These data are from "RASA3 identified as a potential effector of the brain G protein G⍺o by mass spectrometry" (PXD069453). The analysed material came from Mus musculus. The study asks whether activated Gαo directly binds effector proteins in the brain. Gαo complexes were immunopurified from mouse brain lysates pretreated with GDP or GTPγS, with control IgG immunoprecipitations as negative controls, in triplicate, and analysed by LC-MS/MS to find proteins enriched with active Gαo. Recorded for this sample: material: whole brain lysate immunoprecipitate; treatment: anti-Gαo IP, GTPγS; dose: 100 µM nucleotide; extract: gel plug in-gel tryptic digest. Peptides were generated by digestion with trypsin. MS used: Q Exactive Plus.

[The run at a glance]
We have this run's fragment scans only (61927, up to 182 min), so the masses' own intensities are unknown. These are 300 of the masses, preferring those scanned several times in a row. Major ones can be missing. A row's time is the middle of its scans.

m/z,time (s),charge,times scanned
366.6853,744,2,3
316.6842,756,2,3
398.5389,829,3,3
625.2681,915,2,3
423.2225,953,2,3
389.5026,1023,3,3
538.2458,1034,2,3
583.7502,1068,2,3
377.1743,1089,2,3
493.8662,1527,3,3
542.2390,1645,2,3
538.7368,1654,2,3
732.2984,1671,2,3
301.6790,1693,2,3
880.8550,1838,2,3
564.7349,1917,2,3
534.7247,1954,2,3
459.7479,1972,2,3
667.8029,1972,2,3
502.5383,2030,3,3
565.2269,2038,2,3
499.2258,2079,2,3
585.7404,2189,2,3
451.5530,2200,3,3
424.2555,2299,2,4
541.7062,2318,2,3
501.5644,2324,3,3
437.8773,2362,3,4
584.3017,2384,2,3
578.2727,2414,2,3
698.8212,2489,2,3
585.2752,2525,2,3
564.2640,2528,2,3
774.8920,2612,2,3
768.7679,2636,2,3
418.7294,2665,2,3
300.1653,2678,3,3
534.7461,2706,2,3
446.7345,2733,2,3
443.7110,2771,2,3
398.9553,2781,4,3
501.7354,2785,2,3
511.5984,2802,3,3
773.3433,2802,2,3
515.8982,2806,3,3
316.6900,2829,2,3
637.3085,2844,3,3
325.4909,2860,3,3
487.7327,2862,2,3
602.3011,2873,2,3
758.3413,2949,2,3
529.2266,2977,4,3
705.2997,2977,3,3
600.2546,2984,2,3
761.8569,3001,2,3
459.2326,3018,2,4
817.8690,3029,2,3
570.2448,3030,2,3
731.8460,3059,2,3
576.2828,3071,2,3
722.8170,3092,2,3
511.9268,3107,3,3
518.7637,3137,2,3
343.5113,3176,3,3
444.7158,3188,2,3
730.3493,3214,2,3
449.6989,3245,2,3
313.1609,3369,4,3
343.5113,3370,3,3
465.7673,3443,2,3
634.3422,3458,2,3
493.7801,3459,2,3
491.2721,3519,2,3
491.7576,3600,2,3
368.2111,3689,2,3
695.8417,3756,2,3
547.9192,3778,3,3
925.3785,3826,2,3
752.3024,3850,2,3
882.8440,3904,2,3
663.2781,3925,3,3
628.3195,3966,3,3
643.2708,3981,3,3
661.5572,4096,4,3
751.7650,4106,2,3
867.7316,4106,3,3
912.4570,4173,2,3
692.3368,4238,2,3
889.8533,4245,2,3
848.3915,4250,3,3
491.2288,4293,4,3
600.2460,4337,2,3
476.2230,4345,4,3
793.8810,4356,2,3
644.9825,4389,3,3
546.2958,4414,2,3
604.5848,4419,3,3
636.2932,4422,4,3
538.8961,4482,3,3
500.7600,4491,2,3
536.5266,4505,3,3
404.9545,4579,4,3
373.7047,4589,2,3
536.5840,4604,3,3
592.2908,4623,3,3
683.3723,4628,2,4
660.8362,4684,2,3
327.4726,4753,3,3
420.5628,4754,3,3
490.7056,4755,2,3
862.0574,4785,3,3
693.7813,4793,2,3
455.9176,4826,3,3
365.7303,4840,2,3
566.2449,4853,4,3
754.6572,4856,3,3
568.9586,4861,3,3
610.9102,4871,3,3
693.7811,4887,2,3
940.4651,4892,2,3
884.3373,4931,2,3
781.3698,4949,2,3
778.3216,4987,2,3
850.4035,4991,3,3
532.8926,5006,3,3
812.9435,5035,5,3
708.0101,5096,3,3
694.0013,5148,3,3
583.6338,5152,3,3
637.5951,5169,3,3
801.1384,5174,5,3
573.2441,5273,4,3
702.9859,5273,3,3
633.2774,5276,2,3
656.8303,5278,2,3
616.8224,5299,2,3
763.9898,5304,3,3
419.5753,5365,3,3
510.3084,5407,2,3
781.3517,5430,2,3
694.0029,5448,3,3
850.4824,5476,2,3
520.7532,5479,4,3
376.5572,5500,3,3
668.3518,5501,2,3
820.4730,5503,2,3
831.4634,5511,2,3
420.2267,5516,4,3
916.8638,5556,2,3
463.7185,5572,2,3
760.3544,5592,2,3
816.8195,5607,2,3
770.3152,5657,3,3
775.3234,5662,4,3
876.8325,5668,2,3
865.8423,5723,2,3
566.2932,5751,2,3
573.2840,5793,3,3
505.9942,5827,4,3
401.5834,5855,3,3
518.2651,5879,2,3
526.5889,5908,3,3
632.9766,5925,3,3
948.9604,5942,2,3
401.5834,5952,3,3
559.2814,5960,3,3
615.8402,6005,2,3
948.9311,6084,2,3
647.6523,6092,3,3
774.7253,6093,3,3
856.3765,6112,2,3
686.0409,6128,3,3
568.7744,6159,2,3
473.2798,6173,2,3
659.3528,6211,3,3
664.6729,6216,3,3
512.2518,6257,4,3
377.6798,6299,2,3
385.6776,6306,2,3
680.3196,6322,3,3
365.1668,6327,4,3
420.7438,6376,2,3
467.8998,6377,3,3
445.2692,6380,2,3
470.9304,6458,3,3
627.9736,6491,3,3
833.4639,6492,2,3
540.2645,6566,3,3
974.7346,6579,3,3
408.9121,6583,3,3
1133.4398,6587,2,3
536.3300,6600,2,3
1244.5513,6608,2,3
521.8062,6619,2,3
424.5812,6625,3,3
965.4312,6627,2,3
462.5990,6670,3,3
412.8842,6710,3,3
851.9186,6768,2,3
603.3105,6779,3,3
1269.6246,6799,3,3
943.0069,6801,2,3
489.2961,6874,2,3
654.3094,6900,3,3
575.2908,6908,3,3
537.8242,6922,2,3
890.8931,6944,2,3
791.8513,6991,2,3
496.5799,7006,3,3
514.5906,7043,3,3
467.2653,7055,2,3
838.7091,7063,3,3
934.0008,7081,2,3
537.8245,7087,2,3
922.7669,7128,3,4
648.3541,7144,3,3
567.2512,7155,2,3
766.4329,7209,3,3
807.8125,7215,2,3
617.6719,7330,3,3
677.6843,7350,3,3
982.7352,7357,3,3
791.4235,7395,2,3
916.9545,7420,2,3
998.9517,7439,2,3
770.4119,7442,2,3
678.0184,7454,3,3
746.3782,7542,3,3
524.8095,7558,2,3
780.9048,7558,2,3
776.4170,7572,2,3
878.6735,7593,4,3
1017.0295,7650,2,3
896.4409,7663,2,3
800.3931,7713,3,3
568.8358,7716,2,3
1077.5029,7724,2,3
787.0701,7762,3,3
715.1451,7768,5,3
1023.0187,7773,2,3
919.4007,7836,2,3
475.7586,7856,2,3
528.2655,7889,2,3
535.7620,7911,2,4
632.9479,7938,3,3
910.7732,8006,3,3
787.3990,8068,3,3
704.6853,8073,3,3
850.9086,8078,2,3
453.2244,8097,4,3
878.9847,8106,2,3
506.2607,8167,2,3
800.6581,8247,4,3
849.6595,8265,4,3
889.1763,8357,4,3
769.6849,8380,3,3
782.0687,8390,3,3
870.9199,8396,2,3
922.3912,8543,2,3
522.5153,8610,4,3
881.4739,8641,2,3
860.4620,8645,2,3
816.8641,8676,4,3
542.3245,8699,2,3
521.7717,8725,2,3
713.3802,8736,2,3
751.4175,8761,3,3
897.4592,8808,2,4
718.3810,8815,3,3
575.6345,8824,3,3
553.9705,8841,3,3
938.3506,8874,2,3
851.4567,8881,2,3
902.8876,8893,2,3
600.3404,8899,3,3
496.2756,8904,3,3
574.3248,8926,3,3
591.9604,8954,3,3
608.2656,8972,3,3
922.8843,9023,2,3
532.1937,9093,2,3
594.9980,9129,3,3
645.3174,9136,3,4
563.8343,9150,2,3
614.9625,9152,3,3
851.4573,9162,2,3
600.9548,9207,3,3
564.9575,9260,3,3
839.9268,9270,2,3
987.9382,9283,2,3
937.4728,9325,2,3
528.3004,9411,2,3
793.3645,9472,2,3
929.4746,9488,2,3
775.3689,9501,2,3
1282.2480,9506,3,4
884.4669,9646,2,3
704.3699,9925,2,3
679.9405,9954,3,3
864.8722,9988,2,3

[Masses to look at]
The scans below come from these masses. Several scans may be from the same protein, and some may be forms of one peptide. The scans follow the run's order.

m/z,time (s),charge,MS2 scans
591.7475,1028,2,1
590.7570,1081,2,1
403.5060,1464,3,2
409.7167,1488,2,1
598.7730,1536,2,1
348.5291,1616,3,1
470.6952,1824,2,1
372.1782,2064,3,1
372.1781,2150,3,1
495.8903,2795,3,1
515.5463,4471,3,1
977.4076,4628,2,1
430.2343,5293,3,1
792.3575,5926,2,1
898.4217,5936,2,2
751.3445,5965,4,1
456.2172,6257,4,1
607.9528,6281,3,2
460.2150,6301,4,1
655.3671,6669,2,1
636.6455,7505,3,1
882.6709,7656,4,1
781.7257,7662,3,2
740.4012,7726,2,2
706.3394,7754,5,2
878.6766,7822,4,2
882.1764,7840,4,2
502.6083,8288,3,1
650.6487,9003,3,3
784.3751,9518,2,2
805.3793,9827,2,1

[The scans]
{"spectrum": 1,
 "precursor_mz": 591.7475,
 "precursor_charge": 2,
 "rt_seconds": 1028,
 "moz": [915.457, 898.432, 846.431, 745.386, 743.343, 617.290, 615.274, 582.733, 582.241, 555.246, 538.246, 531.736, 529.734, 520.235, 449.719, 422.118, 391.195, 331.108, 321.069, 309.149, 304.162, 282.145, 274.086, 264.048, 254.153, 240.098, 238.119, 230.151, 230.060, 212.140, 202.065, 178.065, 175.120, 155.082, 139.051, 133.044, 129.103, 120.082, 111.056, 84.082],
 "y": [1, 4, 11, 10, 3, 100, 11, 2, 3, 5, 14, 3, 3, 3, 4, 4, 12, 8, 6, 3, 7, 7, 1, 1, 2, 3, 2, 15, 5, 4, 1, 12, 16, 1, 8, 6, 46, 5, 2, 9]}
Proposed peptide: no confident match

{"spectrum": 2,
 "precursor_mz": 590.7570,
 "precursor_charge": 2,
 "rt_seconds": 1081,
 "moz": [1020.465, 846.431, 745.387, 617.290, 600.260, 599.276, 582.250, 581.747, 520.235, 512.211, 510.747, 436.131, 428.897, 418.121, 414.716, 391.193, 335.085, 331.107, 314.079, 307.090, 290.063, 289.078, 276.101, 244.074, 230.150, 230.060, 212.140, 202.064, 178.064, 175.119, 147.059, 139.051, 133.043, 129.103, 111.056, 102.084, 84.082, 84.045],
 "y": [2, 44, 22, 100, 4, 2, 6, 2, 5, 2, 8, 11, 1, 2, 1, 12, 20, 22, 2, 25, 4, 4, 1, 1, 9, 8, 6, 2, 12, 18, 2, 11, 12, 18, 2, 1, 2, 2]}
Proposed peptide: C[Carbamidomethyl]C[Propionamide]TKPESER
Assignment confidence: fairly high
Source protein: Albumin (ALB, P02769, Bos taurus), a common contaminant
Labelled peaks: 175.119 -> y1; 391.193 -> y3; 520.235 -> y4; 617.290 -> y5; 745.387 -> y6; 846.431 -> y7; 1020.465 -> y8; 510.747 -> y8(2+); 335.085 -> b2; 436.131 -> b3; 599.276 -> y5-18; 600.260 -> y5-17; 414.716 -> y7-18(2+); 418.121 -> b3-18; 133.043 -> a1; 307.090 -> a2; 581.747 -> parent-18(2+); 582.250 -> parent-17(2+); 212.140 -> int TK-18; 230.150 -> int TK; 276.101 -> int C[Propionamide]T; 84.045 -> imm E-18; 84.082 -> imm K-17

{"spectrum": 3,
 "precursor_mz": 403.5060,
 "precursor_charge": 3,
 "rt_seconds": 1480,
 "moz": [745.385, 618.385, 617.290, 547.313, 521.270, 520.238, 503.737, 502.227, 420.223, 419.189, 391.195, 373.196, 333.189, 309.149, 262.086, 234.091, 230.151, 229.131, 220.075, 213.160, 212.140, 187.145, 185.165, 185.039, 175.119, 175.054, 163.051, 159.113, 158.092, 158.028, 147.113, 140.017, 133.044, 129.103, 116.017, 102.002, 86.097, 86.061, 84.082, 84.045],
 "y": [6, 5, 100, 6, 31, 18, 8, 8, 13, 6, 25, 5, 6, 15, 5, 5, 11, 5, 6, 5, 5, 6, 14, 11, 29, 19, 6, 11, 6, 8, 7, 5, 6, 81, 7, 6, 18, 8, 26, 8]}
Compared with scan 2, the neutral mass is about 28.00 Da heavier. Shared peaks include scan 2's y1, y3, y4, y5 and y6.
Proposed peptide: [Acetyl]-C[Carbamidomethyl]C[Carbamidomethyl]TKPESER
Assignment confidence: fairly high
Source protein: Albumin (ALB, P02769, Bos taurus), a common contaminant
Labelled peaks: 175.119 -> y1; 391.195 -> y3; 520.238 -> y4; 617.290 -> y5; 309.149 -> y5(2+); 745.385 -> y6; 373.196 -> y6(2+); 503.737 -> y8(2+); 158.092 -> y1-17; 502.227 -> y4-18; 175.054 -> a1; 212.140 -> int TK-18; 230.151 -> int TK; 234.091 -> int C[Carbamidomethyl]T-28; 262.086 -> int C[Carbamidomethyl]T; 84.045 -> imm E-18; 84.082 -> imm K-17; 133.044 -> imm C(cam)

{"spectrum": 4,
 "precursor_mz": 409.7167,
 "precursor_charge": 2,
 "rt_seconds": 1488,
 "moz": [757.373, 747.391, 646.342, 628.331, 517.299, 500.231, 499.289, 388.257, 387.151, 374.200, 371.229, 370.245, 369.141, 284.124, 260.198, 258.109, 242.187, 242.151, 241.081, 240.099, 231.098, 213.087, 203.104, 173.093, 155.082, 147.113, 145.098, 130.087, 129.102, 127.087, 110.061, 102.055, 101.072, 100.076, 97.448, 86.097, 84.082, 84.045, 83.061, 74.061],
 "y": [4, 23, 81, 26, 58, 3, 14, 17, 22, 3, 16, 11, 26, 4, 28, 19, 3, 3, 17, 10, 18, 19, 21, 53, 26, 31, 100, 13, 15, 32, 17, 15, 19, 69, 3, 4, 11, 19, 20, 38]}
Proposed peptide: ATEEQLK
Assignment confidence: high
Source protein: Albumin (ALB, P02769, Bos taurus) (or a close relative), a common contaminant
Labelled peaks: 147.113 -> y1; 260.198 -> y2; 388.257 -> y3; 517.299 -> y4; 646.342 -> y5; 747.391 -> y6; 374.200 -> y6(2+); 173.093 -> b2; 129.102 -> y1-18; 130.087 -> y1-17; 242.187 -> y2-18; 370.245 -> y3-18; 371.229 -> y3-17; 499.289 -> y4-18; 628.331 -> y5-18; 155.082 -> b2-18; 284.124 -> b3-18; 145.098 -> a2; 203.104 -> int TE-28; 213.087 -> int TE-18; 231.098 -> int TE; 240.099 -> int EQ-18; 242.151 -> int QL; 258.109 -> int EQ; 369.141 -> int EEQ-18; 387.151 -> int EEQ; 74.061 -> imm T; 84.045 -> imm E-18; 84.082 -> imm K-17; 86.097 -> imm L/I; 101.072 -> imm Q; 102.055 -> imm E

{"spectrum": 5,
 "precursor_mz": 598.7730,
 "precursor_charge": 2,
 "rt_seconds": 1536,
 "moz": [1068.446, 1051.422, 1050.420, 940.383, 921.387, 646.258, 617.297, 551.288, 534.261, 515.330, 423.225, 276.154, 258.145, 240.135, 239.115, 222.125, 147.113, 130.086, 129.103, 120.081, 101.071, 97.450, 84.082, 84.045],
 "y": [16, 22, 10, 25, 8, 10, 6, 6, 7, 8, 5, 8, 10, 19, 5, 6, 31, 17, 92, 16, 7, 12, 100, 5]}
Proposed peptide: KQNC[Carbamidomethyl]DQFEK
Assignment confidence: high
Source protein: Albumin (ALB, P02769, Bos taurus), a common contaminant
Labelled peaks: 147.113 -> y1; 276.154 -> y2; 423.225 -> y3; 551.288 -> y4; 940.383 -> y7; 1068.446 -> y8; 646.258 -> b5; 921.387 -> b7; 1050.420 -> b8; 129.103 -> y1-18; 130.086 -> y1-17; 258.145 -> y2-18; 534.261 -> y4-17; 1051.422 -> y8-17; 240.135 -> b2-17; 84.045 -> imm E-18; 84.082 -> imm K-17; 101.071 -> imm Q; 120.081 -> imm F

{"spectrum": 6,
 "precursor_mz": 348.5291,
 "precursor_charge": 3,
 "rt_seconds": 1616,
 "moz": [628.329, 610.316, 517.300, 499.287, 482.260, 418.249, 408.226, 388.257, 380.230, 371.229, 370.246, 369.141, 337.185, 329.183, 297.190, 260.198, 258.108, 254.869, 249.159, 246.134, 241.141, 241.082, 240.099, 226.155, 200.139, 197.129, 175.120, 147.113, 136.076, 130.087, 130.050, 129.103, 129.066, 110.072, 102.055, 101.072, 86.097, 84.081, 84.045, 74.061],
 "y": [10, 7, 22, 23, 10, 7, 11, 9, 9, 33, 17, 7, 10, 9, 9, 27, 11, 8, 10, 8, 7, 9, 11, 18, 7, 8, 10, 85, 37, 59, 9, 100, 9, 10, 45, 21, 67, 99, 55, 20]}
Against scan 4, the neutral mass is about 225.15 Da heavier. Recurring here: that scan's y1, y2, y3 and y4.
Proposed peptide: PKATEEQLK
Assignment confidence: high
Source protein: Albumin (ALB, P02769, Bos taurus), a common contaminant
Labelled peaks: 147.113 -> y1; 74.061 -> y1(2+); 260.198 -> y2; 388.257 -> y3; 517.300 -> y4; 226.155 -> b2; 297.190 -> b3; 129.103 -> y1-18; 130.087 -> y1-17; 370.246 -> y3-18; 371.229 -> y3-17; 499.287 -> y4-18; 628.329 -> y5-18; 380.230 -> b4-18; 200.139 -> int KA; 240.099 -> int EQ-18; 258.108 -> int EQ; 84.045 -> imm E-18; 84.081 -> imm K-17; 86.097 -> imm L/I; 101.072 -> imm Q; 102.055 -> imm E

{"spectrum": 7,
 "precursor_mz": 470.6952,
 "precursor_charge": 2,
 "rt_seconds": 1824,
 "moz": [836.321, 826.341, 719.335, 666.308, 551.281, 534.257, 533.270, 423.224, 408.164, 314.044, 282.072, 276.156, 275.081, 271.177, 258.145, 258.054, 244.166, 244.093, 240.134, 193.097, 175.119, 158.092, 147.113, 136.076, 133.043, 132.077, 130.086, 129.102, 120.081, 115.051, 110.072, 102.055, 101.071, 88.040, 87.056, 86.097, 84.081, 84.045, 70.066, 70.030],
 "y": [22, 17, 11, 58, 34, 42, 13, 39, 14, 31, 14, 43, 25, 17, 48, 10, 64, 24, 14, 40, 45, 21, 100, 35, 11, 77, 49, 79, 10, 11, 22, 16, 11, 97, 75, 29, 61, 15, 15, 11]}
Relative to scan 5, this peptide measures about 256.16 Da lighter. The peaks in common include scan 5's y1, y2, y3 and y4.
Proposed peptide: NC[Carbamidomethyl]DQFEK
Assignment confidence: high
Source protein: Albumin (ALB, P02769, Bos taurus), a common contaminant
Labelled peaks: 147.113 -> y1; 276.156 -> y2; 423.224 -> y3; 551.281 -> y4; 666.308 -> y5; 826.341 -> y6; 275.081 -> b2; 129.102 -> y1-18; 130.086 -> y1-17; 258.145 -> y2-18; 533.270 -> y4-18; 534.257 -> y4-17; 258.054 -> b2-17; 87.056 -> a1; 244.093 -> int DQ; 84.045 -> imm E-18; 84.081 -> imm K-17; 88.040 -> imm D; 101.071 -> imm Q; 102.055 -> imm E; 120.081 -> imm F; 133.043 -> imm C(cam)

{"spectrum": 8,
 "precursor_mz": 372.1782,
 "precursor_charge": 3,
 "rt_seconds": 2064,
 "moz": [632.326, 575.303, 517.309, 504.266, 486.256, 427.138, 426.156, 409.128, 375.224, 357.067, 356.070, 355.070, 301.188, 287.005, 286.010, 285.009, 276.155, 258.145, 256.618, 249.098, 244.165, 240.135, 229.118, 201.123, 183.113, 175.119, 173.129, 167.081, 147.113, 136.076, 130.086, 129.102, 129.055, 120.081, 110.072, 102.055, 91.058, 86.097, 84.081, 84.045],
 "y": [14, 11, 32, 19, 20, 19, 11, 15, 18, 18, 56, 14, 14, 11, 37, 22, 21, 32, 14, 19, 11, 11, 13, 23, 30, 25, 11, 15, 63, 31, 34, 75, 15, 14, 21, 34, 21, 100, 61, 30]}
Proposed peptide: [Acetyl]-SHC[Carbamidomethyl]IAEVEK
Assignment confidence: fairly high
Source protein: Albumin (ALB, P02769, Bos taurus), a common contaminant
Labelled peaks: 147.113 -> y1; 276.155 -> y2; 375.224 -> y3; 504.266 -> y4; 575.303 -> y5; 427.138 -> b3; 129.102 -> y1-18; 130.086 -> y1-17; 258.145 -> y2-18; 486.256 -> y4-18; 249.098 -> b2-18; 409.128 -> b3-18; 102.055 -> a1; 201.123 -> int EV-28; 229.118 -> int EV; 84.045 -> imm E-18; 84.081 -> imm K-17; 86.097 -> imm L/I; 110.072 -> imm H

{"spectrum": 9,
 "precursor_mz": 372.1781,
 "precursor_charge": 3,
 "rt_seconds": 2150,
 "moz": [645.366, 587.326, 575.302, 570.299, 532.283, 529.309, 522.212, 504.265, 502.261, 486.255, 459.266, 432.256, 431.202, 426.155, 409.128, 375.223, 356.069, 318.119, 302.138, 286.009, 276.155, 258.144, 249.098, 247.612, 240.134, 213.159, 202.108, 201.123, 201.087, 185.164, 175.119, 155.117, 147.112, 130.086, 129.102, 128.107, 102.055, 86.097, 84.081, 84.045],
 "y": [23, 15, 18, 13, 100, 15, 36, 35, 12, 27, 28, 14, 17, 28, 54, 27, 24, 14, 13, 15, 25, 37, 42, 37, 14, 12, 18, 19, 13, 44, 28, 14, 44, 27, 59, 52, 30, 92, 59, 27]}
Same precursor as scan 8. Shared peaks include that scan's y1, y2, y3, y4 and y5.
Proposed peptide: [Acetyl]-SHC[Carbamidomethyl]IAEVEK
Assignment confidence: fairly high
Source protein: Albumin (ALB, P02769, Bos taurus), a common contaminant
Labelled peaks: 147.112 -> y1; 276.155 -> y2; 375.223 -> y3; 504.265 -> y4; 575.302 -> y5; 129.102 -> y1-18; 130.086 -> y1-17; 258.144 -> y2-18; 486.255 -> y4-18; 249.098 -> b2-18; 409.128 -> b3-18; 522.212 -> b4-18; 102.055 -> a1; 201.087 -> int AE; 84.045 -> imm E-18; 84.081 -> imm K-17; 86.097 -> imm L/I

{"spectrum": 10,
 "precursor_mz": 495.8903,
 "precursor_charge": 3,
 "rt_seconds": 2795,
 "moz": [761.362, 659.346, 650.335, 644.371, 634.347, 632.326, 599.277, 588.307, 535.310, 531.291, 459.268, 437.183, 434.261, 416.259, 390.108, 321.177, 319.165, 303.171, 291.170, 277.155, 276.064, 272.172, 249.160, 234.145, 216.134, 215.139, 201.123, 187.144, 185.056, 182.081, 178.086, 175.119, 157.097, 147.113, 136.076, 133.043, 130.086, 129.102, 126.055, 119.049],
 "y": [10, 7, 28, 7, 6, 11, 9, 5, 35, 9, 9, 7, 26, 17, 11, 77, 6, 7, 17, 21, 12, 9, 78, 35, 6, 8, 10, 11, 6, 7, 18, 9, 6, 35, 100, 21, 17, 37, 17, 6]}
Proposed peptide: [Acetyl]-YIC[Carbamidomethyl]DNQDTISSK
Assignment confidence: medium
Source protein: Albumin (ALB, P02769, Bos taurus), a common contaminant, if the peptide is right
Labelled peaks: 147.113 -> y1; 234.145 -> y2; 321.177 -> y3; 434.261 -> y4; 535.310 -> y5; 650.335 -> y6; 319.165 -> b2; 129.102 -> y1-18; 130.086 -> y1-17; 216.134 -> y2-18; 632.326 -> y6-18; 761.362 -> y7-17; 178.086 -> a1; 291.170 -> a2; 187.144 -> int TI-28; 201.123 -> int IS; 215.139 -> int TI; 276.064 -> int C[Carbamidomethyl]D; 390.108 -> int C[Carbamidomethyl]DN; 133.043 -> imm C(cam); 136.076 -> imm Y

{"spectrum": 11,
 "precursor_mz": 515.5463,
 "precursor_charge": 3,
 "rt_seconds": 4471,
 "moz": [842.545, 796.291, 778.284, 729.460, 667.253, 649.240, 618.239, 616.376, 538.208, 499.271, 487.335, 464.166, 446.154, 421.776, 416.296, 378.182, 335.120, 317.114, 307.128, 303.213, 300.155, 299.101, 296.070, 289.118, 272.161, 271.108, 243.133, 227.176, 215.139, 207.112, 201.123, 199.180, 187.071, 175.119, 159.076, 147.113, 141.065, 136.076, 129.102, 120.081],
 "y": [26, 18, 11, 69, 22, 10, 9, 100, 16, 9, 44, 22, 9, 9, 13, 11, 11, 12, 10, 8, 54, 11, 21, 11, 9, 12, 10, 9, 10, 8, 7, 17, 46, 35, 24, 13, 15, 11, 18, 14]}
Proposed peptide: [Acetyl]-EYEATLEEC[Carbamidomethyl]C[Carbamidomethyl]AK
Assignment confidence: medium
Source protein: Albumin (ALB, P02769, Bos taurus), a common contaminant, if the peptide is right
Labelled peaks: 147.113 -> y1; 378.182 -> y3; 538.208 -> y4; 667.253 -> y5; 796.291 -> y6; 335.120 -> b2; 464.166 -> b3; 129.102 -> y1-18; 201.123 -> y2-17; 649.240 -> y5-18; 778.284 -> y6-18; 317.114 -> b2-18; 446.154 -> b3-18; 618.239 -> b5-18; 307.128 -> a2; 136.076 -> imm Y

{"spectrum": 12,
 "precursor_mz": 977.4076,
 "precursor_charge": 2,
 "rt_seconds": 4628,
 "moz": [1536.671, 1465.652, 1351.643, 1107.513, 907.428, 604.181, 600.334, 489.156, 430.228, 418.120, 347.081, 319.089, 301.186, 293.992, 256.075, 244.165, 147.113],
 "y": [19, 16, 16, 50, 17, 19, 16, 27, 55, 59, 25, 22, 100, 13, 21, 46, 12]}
Proposed peptide: [Delta:H(2)C(2)]-C[Carbamidomethyl]C[Carbamidomethyl]AADDKEAC[Carbamidomethyl]FAVEGPK
Assignment confidence: fairly high
Source protein: Albumin (ALB, P02769, Bos taurus), a common contaminant
Labelled peaks: 147.113 -> y1; 244.165 -> y2; 301.186 -> y3; 430.228 -> y4; 600.334 -> y6; 907.428 -> y8; 1107.513 -> y10; 1465.652 -> y13; 347.081 -> b2; 418.120 -> b3; 489.156 -> b4; 604.181 -> b5; 319.089 -> a2

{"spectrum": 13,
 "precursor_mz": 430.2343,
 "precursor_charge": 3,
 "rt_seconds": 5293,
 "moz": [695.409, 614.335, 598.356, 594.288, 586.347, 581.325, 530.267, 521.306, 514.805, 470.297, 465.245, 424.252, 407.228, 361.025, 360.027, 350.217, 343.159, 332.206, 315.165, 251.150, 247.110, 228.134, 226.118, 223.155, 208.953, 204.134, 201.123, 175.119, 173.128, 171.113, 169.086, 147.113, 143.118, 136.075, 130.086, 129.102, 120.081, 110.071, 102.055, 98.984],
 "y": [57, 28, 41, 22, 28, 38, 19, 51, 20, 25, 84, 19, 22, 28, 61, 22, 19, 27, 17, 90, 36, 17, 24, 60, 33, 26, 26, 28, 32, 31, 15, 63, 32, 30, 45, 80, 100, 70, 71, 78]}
Proposed peptide: HLVDEPQN[Ammonia-loss]LIK
Assignment confidence: low
Competing matches: HLVDEPQ[Ammonia-loss]NLIK (very low)
Source protein: Albumin (ALB, P02769, Bos taurus), a common contaminant, if the peptide is right
Labelled peaks, assuming the first: 147.113 -> y1; 470.297 -> y4; 598.356 -> y5; 695.409 -> y6; 251.150 -> b2; 350.217 -> b3; 465.245 -> b4; 594.288 -> b5; 129.102 -> y1-18; 130.086 -> y1-17; 581.325 -> y5-17; 332.206 -> b3-18; 223.155 -> a2; 102.055 -> imm E; 110.071 -> imm H

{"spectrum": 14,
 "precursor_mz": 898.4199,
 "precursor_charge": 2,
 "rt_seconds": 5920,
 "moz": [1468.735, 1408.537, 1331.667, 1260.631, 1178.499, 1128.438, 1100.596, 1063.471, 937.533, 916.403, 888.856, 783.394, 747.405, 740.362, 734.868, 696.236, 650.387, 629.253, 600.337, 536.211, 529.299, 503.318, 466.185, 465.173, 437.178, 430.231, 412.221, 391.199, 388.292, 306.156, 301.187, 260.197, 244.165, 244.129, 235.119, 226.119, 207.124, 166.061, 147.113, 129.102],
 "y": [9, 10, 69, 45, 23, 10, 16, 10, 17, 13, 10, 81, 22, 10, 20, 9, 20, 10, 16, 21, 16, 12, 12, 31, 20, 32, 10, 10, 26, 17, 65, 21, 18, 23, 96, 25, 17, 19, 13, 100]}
Proposed peptide: DDPHAC[Carbamidomethyl]YSTVFDKLK
Assignment confidence: high
Source protein: Albumin (ALB, P02769, Bos taurus), a common contaminant
Labelled peaks: 147.113 -> y1; 260.197 -> y2; 388.292 -> y3; 503.318 -> y4; 650.387 -> y5; 937.533 -> y8; 1100.596 -> y9; 1260.631 -> y10; 1331.667 -> y11; 1468.735 -> y12; 734.868 -> y12(2+); 783.394 -> y13(2+); 465.173 -> b4; 536.211 -> b5; 696.236 -> b6; 1408.537 -> b12; 129.102 -> y1-18; 1128.438 -> b10-18; 437.178 -> a4; 207.124 -> int PH-28; 235.119 -> int PH; 244.129 -> int DK; 306.156 -> int PHA; 391.199 -> int FDK; 466.185 -> int PHAC[Carbamidomethyl]; 629.253 -> int PHAC[Carbamidomethyl]Y

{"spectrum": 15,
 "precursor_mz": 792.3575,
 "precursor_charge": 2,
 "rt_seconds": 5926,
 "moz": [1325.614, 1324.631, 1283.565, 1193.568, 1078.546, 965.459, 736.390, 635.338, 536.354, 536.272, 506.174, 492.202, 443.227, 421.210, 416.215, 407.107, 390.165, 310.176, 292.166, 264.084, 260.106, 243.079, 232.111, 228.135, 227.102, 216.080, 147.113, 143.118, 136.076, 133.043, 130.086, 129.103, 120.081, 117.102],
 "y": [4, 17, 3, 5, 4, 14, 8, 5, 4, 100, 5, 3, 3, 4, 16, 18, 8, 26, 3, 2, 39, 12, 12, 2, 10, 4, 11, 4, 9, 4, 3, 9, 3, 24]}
Proposed peptide: VC[Carbamidomethyl]MDLNDTVPEYK
Assignment confidence: high
Source protein: Guanine deaminase (Gda, Q9R111)
Labelled peaks: 147.113 -> y1; 310.176 -> y2; 536.272 -> y4; 635.338 -> y5; 736.390 -> y6; 965.459 -> y8; 1078.546 -> y9; 1193.568 -> y10; 260.106 -> b2; 506.174 -> b4; 129.103 -> y1-18; 130.086 -> y1-17; 292.166 -> y2-18; 421.210 -> y3-18; 232.111 -> a2; 227.102 -> int PE; 228.135 -> int LN; 390.165 -> int PEY; 407.107 -> int C[Carbamidomethyl]MD; 133.043 -> imm C(cam); 136.076 -> imm Y

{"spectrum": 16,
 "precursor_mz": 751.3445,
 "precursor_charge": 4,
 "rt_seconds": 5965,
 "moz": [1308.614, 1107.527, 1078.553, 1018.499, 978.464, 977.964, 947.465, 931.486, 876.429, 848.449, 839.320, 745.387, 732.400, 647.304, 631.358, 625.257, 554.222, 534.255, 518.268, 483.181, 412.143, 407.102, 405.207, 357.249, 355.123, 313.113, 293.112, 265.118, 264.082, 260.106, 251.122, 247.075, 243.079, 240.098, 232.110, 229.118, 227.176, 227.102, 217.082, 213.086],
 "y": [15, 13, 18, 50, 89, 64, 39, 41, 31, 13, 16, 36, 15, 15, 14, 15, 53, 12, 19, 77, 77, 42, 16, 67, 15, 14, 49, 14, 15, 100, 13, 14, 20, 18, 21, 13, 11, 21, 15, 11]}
Proposed peptide: VC[Carbamidomethyl]MDLNDTVPEYKETTEESVKETER
Assignment confidence: fairly high
Source protein: Guanine deaminase (Gda, Q9R111)
Labelled peaks: 405.207 -> y3; 534.255 -> y4; 848.449 -> y7; 1308.614 -> y11; 977.964 -> y16(2+); 260.106 -> b2; 1018.499 -> y17-18(2+); 232.110 -> a2; 407.102 -> int C[Carbamidomethyl]MD; 647.304 -> int PEYKE; 978.464 -> y16(2+) M+1

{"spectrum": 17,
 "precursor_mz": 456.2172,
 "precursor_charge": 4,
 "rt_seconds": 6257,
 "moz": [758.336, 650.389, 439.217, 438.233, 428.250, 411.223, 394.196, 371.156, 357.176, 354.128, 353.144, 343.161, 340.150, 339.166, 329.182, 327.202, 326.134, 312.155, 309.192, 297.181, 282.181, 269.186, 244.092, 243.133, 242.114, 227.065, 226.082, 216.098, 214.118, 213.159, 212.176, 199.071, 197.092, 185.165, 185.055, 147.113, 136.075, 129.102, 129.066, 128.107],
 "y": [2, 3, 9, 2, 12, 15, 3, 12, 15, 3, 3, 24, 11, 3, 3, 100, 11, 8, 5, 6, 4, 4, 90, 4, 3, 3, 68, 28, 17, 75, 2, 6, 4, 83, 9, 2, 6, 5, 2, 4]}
Proposed peptide: unidentified

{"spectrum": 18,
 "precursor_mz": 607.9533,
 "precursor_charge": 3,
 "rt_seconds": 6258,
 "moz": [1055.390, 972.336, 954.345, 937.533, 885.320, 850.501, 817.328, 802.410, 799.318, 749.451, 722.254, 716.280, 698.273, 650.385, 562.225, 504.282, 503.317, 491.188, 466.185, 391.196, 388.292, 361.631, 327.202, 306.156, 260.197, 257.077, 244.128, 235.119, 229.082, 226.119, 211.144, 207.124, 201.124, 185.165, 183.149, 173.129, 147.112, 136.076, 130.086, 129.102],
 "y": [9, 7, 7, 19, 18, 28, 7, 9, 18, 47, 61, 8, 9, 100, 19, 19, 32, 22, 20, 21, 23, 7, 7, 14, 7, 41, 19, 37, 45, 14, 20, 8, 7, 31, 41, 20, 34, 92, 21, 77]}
Compared with scan 14, this peptide measures about 26.01 Da heavier. The peaks in common include that scan's y1, y2, y3, y4, y5 and y8. Shifted by that mass: scan 14's b4 to 491.188, b5 to 562.225, b6 to 722.254.
Proposed peptide: [Delta:H(2)C(2)]-DDPHAC[Carbamidomethyl]YSTVFDKLK
Assignment confidence: fairly high
Source protein: Albumin (ALB, P02769, Bos taurus), a common contaminant
Labelled peaks: 147.112 -> y1; 260.197 -> y2; 388.292 -> y3; 503.317 -> y4; 650.385 -> y5; 749.451 -> y6; 850.501 -> y7; 937.533 -> y8; 257.077 -> b2; 491.188 -> b4; 562.225 -> b5; 722.254 -> b6; 361.631 -> b6(2+); 885.320 -> b7; 129.102 -> y1-18; 130.086 -> y1-17; 954.345 -> b8-18; 1055.390 -> b9-18; 229.082 -> a2; 173.129 -> int TV-28; 201.124 -> int TV; 207.124 -> int PH-28; 235.119 -> int PH; 244.128 -> int DK; 306.156 -> int PHA; 391.196 -> int FDK; 466.185 -> int PHAC[Carbamidomethyl]; 504.282 -> int FDKL; 716.280 -> int PHAC[Carbamidomethyl]YS; 136.076 -> imm Y

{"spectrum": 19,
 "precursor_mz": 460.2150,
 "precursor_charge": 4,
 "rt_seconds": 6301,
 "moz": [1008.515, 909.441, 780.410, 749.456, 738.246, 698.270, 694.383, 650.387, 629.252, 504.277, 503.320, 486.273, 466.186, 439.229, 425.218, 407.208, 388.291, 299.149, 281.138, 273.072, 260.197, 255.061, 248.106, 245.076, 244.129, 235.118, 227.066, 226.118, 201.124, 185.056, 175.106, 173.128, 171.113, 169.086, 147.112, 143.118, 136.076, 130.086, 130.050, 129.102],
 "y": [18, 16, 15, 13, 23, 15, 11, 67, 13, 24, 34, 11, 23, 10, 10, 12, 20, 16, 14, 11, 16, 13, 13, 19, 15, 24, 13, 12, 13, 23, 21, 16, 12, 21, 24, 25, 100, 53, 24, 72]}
Relative to scan 14, this peptide measures about 42.01 Da heavier. The peaks in common include scan 14's y1, y2, y3, y4 and y5. Moved by the same mass: scan 14's b6 to 738.246.
Proposed peptide: [Acetyl]-DDPHAC[Carbamidomethyl]YSTVFDKLK
Assignment confidence: fairly high
Source protein: Albumin (ALB, P02769, Bos taurus), a common contaminant
Labelled peaks: 147.112 -> y1; 260.197 -> y2; 388.291 -> y3; 503.320 -> y4; 650.387 -> y5; 749.456 -> y6; 273.072 -> b2; 738.246 -> b6; 129.102 -> y1-18; 130.086 -> y1-17; 255.061 -> b2-18; 130.050 -> a1; 245.076 -> a2; 173.128 -> int TV-28; 201.124 -> int TV; 235.118 -> int PH; 244.129 -> int DK; 466.186 -> int PHAC[Carbamidomethyl]; 504.277 -> int FDKL; 629.252 -> int PHAC[Carbamidomethyl]Y; 136.076 -> imm Y

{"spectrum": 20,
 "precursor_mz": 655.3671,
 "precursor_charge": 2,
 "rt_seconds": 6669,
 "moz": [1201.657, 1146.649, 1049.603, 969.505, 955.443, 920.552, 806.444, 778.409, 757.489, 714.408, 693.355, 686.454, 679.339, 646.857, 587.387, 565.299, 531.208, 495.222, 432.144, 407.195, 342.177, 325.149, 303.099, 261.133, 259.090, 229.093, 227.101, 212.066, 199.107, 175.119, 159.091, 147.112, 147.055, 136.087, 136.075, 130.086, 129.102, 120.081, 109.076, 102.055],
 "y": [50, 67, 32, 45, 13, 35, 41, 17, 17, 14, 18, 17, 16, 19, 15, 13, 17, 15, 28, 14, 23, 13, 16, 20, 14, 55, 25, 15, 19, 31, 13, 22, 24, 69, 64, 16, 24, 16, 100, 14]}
Proposed peptide: [Delta:H(2)C(2)]-HPEYAVSVLLR
Assignment confidence: fairly high
Source protein: Albumin (ALB, P02769, Bos taurus), a common contaminant
Labelled peaks: 175.119 -> y1; 587.387 -> y5; 686.454 -> y6; 757.489 -> y7; 920.552 -> y8; 1049.603 -> y9; 1146.649 -> y10; 261.133 -> b2; 136.087 -> a1; 646.857 -> parent-17(2+); 102.055 -> imm E; 136.075 -> imm Y

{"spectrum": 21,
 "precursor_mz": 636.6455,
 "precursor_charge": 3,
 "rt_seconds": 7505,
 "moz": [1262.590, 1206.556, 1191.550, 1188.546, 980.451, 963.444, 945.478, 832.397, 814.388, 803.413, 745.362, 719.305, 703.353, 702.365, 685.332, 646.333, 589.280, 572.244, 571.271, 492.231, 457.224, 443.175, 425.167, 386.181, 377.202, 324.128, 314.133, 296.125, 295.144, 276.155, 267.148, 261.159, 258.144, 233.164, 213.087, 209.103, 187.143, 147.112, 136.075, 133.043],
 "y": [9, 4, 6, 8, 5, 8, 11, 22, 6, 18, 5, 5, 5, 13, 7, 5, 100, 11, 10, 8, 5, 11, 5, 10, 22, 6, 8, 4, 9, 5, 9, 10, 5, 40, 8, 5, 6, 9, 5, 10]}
Proposed peptide: LFTFHADIC[Carbamidomethyl]TLPDTEK
Assignment confidence: high
Source protein: Albumin (ALB, P02769, Bos taurus), a common contaminant
Labelled peaks: 147.112 -> y1; 276.155 -> y2; 377.202 -> y3; 492.231 -> y4; 589.280 -> y5; 295.144 -> y5(2+); 702.365 -> y6; 803.413 -> y7; 963.444 -> y8; 1191.550 -> y10; 1262.590 -> y11; 261.159 -> b2; 646.333 -> b5; 832.397 -> b7; 945.478 -> b8; 1206.556 -> b10; 258.144 -> y2-18; 571.271 -> y5-18; 685.332 -> y6-17; 814.388 -> b7-18; 1188.546 -> b10-18; 233.164 -> a2; 209.103 -> int HA; 213.087 -> int PD; 296.125 -> int PDT-18; 314.133 -> int PDT; 324.128 -> int HAD; 386.181 -> int TFH; 443.175 -> int PDTE; 133.043 -> imm C(cam)

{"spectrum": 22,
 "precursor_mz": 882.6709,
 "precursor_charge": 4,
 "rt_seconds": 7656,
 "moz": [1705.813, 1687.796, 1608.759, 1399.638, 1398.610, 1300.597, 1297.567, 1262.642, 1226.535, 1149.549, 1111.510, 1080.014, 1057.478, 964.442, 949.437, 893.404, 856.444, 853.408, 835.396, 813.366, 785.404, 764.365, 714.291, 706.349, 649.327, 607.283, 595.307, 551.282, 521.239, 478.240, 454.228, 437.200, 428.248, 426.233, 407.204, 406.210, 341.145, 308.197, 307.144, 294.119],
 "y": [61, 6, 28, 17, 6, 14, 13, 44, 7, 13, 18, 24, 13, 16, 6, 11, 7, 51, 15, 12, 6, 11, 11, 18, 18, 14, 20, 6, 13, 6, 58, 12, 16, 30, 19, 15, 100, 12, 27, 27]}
Proposed peptide: SH[Oxidation]C[Carbamidomethyl]IAEVEKDAIPENLPPLTADFAEDKDVC[Carbamidomethyl]K
Assignment confidence: medium
Source protein: Albumin (ALB, P02769, Bos taurus), a common contaminant, if the peptide is right
Labelled peaks: 307.144 -> y2; 406.210 -> y3; 521.239 -> y4; 649.327 -> y5; 764.365 -> y6; 893.404 -> y7; 964.442 -> y8; 1111.510 -> y9; 1226.535 -> y10; 1297.567 -> y11; 1398.610 -> y12; 1608.759 -> y14; 1705.813 -> y15; 853.408 -> y15(2+); 1080.014 -> y19(2+); 714.291 -> b6; 1687.796 -> y15-18; 308.197 -> int LPP; 341.145 -> int PEN; 428.248 -> int KDAI; 454.228 -> int IPEN; 551.282 -> int PENLP; 595.307 -> int PPLTAD

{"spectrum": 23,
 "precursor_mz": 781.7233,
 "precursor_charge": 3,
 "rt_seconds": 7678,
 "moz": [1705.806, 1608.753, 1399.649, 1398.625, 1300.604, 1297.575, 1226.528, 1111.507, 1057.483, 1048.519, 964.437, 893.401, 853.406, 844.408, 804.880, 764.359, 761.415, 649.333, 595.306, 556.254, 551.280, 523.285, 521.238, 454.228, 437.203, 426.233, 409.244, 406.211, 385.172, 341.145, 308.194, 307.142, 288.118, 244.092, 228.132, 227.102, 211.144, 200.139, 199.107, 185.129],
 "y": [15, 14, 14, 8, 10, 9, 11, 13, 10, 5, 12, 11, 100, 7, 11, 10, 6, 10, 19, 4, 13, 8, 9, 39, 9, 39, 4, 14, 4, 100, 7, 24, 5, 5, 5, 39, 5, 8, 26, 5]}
Proposed peptide: AIPENLPPLTADFAEDKDVC[Carbamidomethyl]K
Assignment confidence: high
Source protein: Albumin (ALB, P02769, Bos taurus), a common contaminant
Labelled peaks: 307.142 -> y2; 406.211 -> y3; 521.238 -> y4; 649.333 -> y5; 764.359 -> y6; 893.401 -> y7; 964.437 -> y8; 1111.507 -> y9; 556.254 -> y9(2+); 1226.528 -> y10; 1297.575 -> y11; 1398.625 -> y12; 1608.753 -> y14; 804.880 -> y14(2+); 1705.806 -> y15; 853.406 -> y15(2+); 185.129 -> b2; 844.408 -> y15-18(2+); 199.107 -> int PE-28; 200.139 -> int NL-28; 211.144 -> int IP; 227.102 -> int PE; 228.132 -> int NL; 244.092 -> int EN; 288.118 -> int TAD; 308.194 -> int LPP; 341.145 -> int PEN; 409.244 -> int PPLT; 454.228 -> int IPEN; 551.280 -> int PENLP; 595.306 -> int PPLTAD

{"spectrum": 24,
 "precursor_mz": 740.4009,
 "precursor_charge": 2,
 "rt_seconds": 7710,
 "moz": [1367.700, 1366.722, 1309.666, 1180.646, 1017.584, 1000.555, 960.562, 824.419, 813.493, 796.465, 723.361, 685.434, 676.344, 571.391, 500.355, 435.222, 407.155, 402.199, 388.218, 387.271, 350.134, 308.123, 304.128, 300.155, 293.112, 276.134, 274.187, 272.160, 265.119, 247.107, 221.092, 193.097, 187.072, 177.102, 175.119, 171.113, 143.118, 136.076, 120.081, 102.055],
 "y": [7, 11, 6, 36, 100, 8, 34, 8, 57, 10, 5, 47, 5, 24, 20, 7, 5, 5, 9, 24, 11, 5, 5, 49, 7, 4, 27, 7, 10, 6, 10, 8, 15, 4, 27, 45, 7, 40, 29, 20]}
Proposed peptide: LGEYGFQNAILVR
Assignment confidence: low
Competing matches: LGEYGFQNALIVR (low)
Source protein: Albumin (ALB, P02769, Bos taurus), a common contaminant
Labelled peaks, assuming the first: 175.119 -> y1; 274.187 -> y2; 387.271 -> y3; 500.355 -> y4; 571.391 -> y5; 685.434 -> y6; 813.493 -> y7; 960.562 -> y8; 1017.584 -> y9; 1180.646 -> y10; 1366.722 -> y12; 171.113 -> b2; 300.155 -> b3; 796.465 -> y7-17; 1000.555 -> y9-17; 143.118 -> a2; 272.160 -> a3; 187.072 -> int GE; 193.097 -> int YG-28; 221.092 -> int YG; 265.119 -> int EY-28; 276.134 -> int FQ; 293.112 -> int EY; 350.134 -> int GEY; 407.155 -> int GEYG; 102.055 -> imm E; 120.081 -> imm F; 136.076 -> imm Y

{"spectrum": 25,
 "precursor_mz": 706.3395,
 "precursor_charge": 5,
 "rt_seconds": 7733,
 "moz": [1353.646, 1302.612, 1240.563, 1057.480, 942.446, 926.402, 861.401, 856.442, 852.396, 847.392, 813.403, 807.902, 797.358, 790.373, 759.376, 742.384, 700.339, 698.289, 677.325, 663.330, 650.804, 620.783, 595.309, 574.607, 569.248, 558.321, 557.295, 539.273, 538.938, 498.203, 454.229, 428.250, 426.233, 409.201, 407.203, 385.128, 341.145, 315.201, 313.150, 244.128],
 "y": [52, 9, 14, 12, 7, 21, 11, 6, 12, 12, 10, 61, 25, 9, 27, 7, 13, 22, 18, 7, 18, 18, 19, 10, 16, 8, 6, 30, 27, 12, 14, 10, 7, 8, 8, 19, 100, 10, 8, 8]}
Proposed peptide: SHC[Carbamidomethyl]IAEVEKDAIPENLPP[Oxidation]LTADFAEDKDVC[Carbamidomethyl]K
Assignment confidence: very low
Competing matches: SHC[Carbamidomethyl]IAEVEKDAIPENLP[Oxidation]PLTADFAEDKDVC[Carbamidomethyl]K (very low)
Source protein: Albumin (ALB, P02769, Bos taurus), a common contaminant, if the peptide is right
Labelled peaks, assuming the first: 861.401 -> y15(2+); 574.607 -> y15(3+); 385.128 -> b3; 569.248 -> b5; 698.289 -> b6; 797.358 -> b7; 926.402 -> b8; 1240.563 -> b11; 620.783 -> b11(2+); 1353.646 -> b12; 677.325 -> b12(2+); 790.373 -> b14(2+); 847.392 -> b15(2+); 852.396 -> y15-18(2+); 341.145 -> int PEN; 428.250 -> int KDAI; 454.229 -> int IPEN

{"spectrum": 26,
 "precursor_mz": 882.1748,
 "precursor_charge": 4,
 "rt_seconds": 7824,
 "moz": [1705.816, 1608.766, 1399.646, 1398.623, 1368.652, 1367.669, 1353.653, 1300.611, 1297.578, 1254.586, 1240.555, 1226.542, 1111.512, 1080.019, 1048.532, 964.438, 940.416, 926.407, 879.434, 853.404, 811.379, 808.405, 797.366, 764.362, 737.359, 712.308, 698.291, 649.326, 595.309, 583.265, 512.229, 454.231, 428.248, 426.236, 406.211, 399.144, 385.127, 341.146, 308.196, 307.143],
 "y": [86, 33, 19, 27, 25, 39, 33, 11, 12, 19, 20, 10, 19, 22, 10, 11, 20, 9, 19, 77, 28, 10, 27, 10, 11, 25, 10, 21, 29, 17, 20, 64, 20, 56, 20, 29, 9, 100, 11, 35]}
Against scan 23, the neutral mass is about 1182.52 Da heavier. The peaks in common include that scan's y8, y9, y10, y11, y12, y14, y15 and y15(2+). Moved by the same mass: that scan's b2 to 1367.669 (b12 here).
Proposed peptide: SHC[Propionamide]IAEVEKDAIPENLPPLTADFAEDKDVC[Carbamidomethyl]K
Assignment confidence: medium
Source protein: Albumin (ALB, P02769, Bos taurus), a common contaminant, if the peptide is right
Labelled peaks: 307.143 -> y2; 406.211 -> y3; 649.326 -> y5; 764.362 -> y6; 964.438 -> y8; 1111.512 -> y9; 1226.542 -> y10; 1297.578 -> y11; 1398.623 -> y12; 1608.766 -> y14; 1705.816 -> y15; 853.404 -> y15(2+); 1080.019 -> y19(2+); 399.144 -> b3; 512.229 -> b4; 583.265 -> b5; 712.308 -> b6; 811.379 -> b7; 940.416 -> b8; 1254.586 -> b11; 1367.669 -> b12; 308.196 -> int LPP; 341.146 -> int PEN; 428.248 -> int KDAI; 454.231 -> int IPEN; 595.309 -> int PPLTAD

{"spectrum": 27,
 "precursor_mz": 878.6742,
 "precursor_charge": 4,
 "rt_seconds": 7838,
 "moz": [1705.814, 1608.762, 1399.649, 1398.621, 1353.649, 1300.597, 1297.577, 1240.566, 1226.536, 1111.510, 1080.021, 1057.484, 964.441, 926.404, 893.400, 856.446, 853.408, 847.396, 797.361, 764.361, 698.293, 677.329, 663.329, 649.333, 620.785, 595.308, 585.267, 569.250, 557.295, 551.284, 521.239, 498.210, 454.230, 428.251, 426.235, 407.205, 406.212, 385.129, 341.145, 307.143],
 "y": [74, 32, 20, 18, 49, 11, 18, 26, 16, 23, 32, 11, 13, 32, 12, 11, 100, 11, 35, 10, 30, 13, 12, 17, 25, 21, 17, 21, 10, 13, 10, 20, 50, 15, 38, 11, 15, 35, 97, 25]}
Against scan 23, this peptide measures about 1168.52 Da heavier. Recurring here: scan 23's y8, y9, y10, y11, y12, y14, y15 and y15(2+). Moved by the same mass: that scan's b2 to 1353.649 (b12 here).
Proposed peptide: SHC[Carbamidomethyl]IAEVEKDAIPENLPPLTADFAEDKDVC[Carbamidomethyl]K
Assignment confidence: high
Source protein: Albumin (ALB, P02769, Bos taurus), a common contaminant
Labelled peaks: 307.143 -> y2; 406.212 -> y3; 521.239 -> y4; 649.333 -> y5; 764.361 -> y6; 893.400 -> y7; 964.441 -> y8; 1111.510 -> y9; 1226.536 -> y10; 1297.577 -> y11; 1398.621 -> y12; 1608.762 -> y14; 1705.814 -> y15; 853.408 -> y15(2+); 1080.021 -> y19(2+); 385.129 -> b3; 498.210 -> b4; 569.250 -> b5; 698.293 -> b6; 797.361 -> b7; 926.404 -> b8; 585.267 -> b10(2+); 1240.566 -> b11; 620.785 -> b11(2+); 1353.649 -> b12; 677.329 -> b12(2+); 847.396 -> b15(2+); 341.145 -> int PEN; 428.251 -> int KDAI; 454.230 -> int IPEN; 551.284 -> int PENLP; 595.308 -> int PPLTAD

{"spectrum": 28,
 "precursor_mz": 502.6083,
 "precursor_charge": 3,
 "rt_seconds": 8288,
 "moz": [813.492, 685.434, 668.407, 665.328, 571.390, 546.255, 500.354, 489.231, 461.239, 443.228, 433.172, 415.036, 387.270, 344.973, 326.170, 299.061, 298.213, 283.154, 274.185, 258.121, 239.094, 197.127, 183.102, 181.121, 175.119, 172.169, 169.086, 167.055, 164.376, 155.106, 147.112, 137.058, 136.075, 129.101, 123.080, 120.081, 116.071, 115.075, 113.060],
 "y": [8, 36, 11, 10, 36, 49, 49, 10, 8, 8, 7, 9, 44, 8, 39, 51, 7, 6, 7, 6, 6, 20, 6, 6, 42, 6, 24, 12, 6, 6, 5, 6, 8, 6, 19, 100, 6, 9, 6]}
Proposed peptide: [Delta:H(2)C(2)]-LGEYGFQNAILVR
Assignment confidence: low
Competing matches: [Delta:H(2)C(2)]-LGEYGFQNALIVR (low)
Source protein: Albumin (ALB, P02769, Bos taurus), a common contaminant
Labelled peaks, assuming the first: 175.119 -> y1; 274.185 -> y2; 387.270 -> y3; 500.354 -> y4; 571.390 -> y5; 685.434 -> y6; 813.492 -> y7; 197.127 -> b2; 326.170 -> b3; 489.231 -> b4; 546.255 -> b5; 668.407 -> y6-17; 461.239 -> a4; 298.213 -> int AIL; 120.081 -> imm F; 136.075 -> imm Y

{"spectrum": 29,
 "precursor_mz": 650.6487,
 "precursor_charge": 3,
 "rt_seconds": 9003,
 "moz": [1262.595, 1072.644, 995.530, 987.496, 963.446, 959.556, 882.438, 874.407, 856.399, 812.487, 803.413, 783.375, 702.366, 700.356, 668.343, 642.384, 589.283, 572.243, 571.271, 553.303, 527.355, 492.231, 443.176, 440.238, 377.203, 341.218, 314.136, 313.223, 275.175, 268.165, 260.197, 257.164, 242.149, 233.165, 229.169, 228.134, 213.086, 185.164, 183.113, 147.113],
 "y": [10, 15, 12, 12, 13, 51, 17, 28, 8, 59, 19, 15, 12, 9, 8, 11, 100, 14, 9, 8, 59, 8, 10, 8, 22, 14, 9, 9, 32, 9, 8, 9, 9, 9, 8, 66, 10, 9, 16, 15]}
Compared with scan 21, the neutral mass is about 42.01 Da heavier. The peaks in common include that scan's y1, y3, y4, y5, y6, y7, y8 and y11. Moved by the same mass: scan 21's b7 to 874.407, b8 to 987.496.
Proposed peptide: [Acetyl]-LFTFHADIC[Carbamidomethyl]TLPDTEK
Assignment confidence: fairly high
Source protein: Albumin (ALB, P02769, Bos taurus), a common contaminant
Labelled peaks: 147.113 -> y1; 377.203 -> y3; 492.231 -> y4; 589.283 -> y5; 702.366 -> y6; 803.413 -> y7; 963.446 -> y8; 1262.595 -> y11; 874.407 -> b7; 987.496 -> b8; 571.271 -> y5-18; 856.399 -> b7-18; 275.175 -> a2; 314.136 -> int PDT; 443.176 -> int PDTE

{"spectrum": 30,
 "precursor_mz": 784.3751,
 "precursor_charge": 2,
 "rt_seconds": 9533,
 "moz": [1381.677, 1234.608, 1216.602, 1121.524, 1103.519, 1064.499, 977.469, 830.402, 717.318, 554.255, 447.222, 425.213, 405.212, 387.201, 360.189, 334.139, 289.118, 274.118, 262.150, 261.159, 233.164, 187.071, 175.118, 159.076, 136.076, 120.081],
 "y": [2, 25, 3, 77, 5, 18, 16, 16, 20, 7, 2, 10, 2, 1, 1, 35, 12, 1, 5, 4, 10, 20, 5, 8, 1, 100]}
Proposed peptide: DAFLGSFLYEYSR
Assignment confidence: high
Source protein: Albumin (ALB, P02769, Bos taurus), a common contaminant
Labelled peaks: 175.118 -> y1; 262.150 -> y2; 425.213 -> y3; 554.255 -> y4; 717.318 -> y5; 830.402 -> y6; 977.469 -> y7; 1064.499 -> y8; 1121.524 -> y9; 1234.608 -> y10; 1381.677 -> y11; 187.071 -> b2; 334.139 -> b3; 447.222 -> b4; 1103.519 -> y9-18; 1216.602 -> y10-18; 159.076 -> a2; 233.164 -> int FL-28; 261.159 -> int FL; 405.212 -> int FLGS; 120.081 -> imm F; 136.076 -> imm Y

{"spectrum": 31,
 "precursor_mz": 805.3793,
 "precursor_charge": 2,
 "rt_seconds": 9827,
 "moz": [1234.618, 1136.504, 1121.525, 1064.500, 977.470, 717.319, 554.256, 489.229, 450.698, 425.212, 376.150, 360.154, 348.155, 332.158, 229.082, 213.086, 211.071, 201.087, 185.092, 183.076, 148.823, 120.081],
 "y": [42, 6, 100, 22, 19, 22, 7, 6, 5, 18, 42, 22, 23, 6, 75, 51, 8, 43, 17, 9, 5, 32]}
Relative to scan 30, this peptide measures about 42.01 Da heavier. Recurring here: scan 30's y3, y4, y5, y7, y8, y9 and y10. Shifted by that mass: scan 30's b2 to 229.082, b3 to 376.150, b4 to 489.229.
Proposed peptide: [Acetyl]-DAFLGSFLYEYSR
Assignment confidence: fairly high
Source protein: Albumin (ALB, P02769, Bos taurus), a common contaminant
Labelled peaks: 425.212 -> y3; 554.256 -> y4; 717.319 -> y5; 977.470 -> y7; 1064.500 -> y8; 1121.525 -> y9; 1234.618 -> y10; 229.082 -> b2; 376.150 -> b3; 489.229 -> b4; 211.071 -> b2-18; 201.087 -> a2; 348.155 -> a3; 120.081 -> imm F

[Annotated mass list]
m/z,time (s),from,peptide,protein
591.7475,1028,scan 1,unknown,-
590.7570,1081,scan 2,C[Carbamidomethyl]C[Propionamide]TKPESER,"ALB of Bos taurus, a contaminant"
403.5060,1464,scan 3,[Acetyl]-C[Carbamidomethyl]C[Carbamidomethyl]TKPESER,"ALB of Bos taurus, a contaminant"
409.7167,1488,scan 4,ATEEQLK,"ALB of Bos taurus (or a close relative), a contaminant"
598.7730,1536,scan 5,KQNC[Carbamidomethyl]DQFEK,"ALB of Bos taurus, a contaminant"
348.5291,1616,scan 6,PKATEEQLK,"ALB of Bos taurus, a contaminant"
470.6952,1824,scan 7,NC[Carbamidomethyl]DQFEK,"ALB of Bos taurus, a contaminant"
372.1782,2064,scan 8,[Acetyl]-SHC[Carbamidomethyl]IAEVEK,"ALB of Bos taurus, a contaminant"
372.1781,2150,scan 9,[Acetyl]-SHC[Carbamidomethyl]IAEVEK,"ALB of Bos taurus, a contaminant"
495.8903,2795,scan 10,[Acetyl]-YIC[Carbamidomethyl]DNQDTISSK (uncertain),"ALB of Bos taurus, a contaminant, if the peptide is right"
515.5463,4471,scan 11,[Acetyl]-EYEATLEEC[Carbamidomethyl]C[Carbamidomethyl]AK (uncertain),"ALB of Bos taurus, a contaminant, if the peptide is right"
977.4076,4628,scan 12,[Delta:H(2)C(2)]-C[Carbamidomethyl]C[Carbamidomethyl]AADDKEAC[Carbamidomethyl]FAVEGPK,"ALB of Bos taurus, a contaminant"
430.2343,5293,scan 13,HLVDEPQN[Ammonia-loss]LIK (uncertain),"ALB of Bos taurus, a contaminant, if the peptide is right"
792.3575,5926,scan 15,VC[Carbamidomethyl]MDLNDTVPEYK,Gda
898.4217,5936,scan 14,DDPHAC[Carbamidomethyl]YSTVFDKLK,"ALB of Bos taurus, a contaminant"
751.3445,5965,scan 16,VC[Carbamidomethyl]MDLNDTVPEYKETTEESVKETER,Gda
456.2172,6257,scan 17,unknown,-
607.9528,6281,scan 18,[Delta:H(2)C(2)]-DDPHAC[Carbamidomethyl]YSTVFDKLK,"ALB of Bos taurus, a contaminant"
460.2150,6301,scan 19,[Acetyl]-DDPHAC[Carbamidomethyl]YSTVFDKLK,"ALB of Bos taurus, a contaminant"
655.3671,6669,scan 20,[Delta:H(2)C(2)]-HPEYAVSVLLR,"ALB of Bos taurus, a contaminant"
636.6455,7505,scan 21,LFTFHADIC[Carbamidomethyl]TLPDTEK,"ALB of Bos taurus, a contaminant"
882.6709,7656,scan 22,SH[Oxidation]C[Carbamidomethyl]IAEVEKDAIPENLPPLTADFAEDKDVC[Carbamidomethyl]K (uncertain),"ALB of Bos taurus, a contaminant, if the peptide is right"
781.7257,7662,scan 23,AIPENLPPLTADFAEDKDVC[Carbamidomethyl]K,"ALB of Bos taurus, a contaminant"
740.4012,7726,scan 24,LGEYGFQNAILVR (I or L uncertain),"ALB of Bos taurus, a contaminant"
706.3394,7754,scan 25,SHC[Carbamidomethyl]IAEVEKDAIPENLPP[Oxidation]LTADFAEDKDVC[Carbamidomethyl]K (only a guess),"ALB of Bos taurus, a contaminant, if the peptide is right"
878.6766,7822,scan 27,SHC[Carbamidomethyl]IAEVEKDAIPENLPPLTADFAEDKDVC[Carbamidomethyl]K,"ALB of Bos taurus, a contaminant"
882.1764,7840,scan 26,SHC[Propionamide]IAEVEKDAIPENLPPLTADFAEDKDVC[Carbamidomethyl]K (uncertain),"ALB of Bos taurus, a contaminant, if the peptide is right"
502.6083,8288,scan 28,[Delta:H(2)C(2)]-LGEYGFQNAILVR (I or L uncertain),"ALB of Bos taurus, a contaminant"
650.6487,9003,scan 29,[Acetyl]-LFTFHADIC[Carbamidomethyl]TLPDTEK,"ALB of Bos taurus, a contaminant"
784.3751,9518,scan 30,DAFLGSFLYEYSR,"ALB of Bos taurus, a contaminant"
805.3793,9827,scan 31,[Acetyl]-DAFLGSFLYEYSR,"ALB of Bos taurus, a contaminant"

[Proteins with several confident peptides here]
- Scans 2, 3, 4, 5, 6, 7, 8, 9, 12, 14, 18, 19, 20, 21, 23, 24, 27, 28, 29, 30 and 31: 14 peptides of Albumin (ALB, P02769, Bos taurus), a common contaminant. These scans cover residues 310-340, 347-359, 361-371, 387-401, 412-433, 460-468, 529-544, 560-568 and 581-597 of its 607 residues. 1 of the peptides could also come from a close relative. Scans 10, 11, 13, 22, 25 and 26 may belong here too.
- Scans 15 and 16: 2 peptides of Guanine deaminase (Gda, Q9R111). These scans cover residues 169-193 of its 454 residues.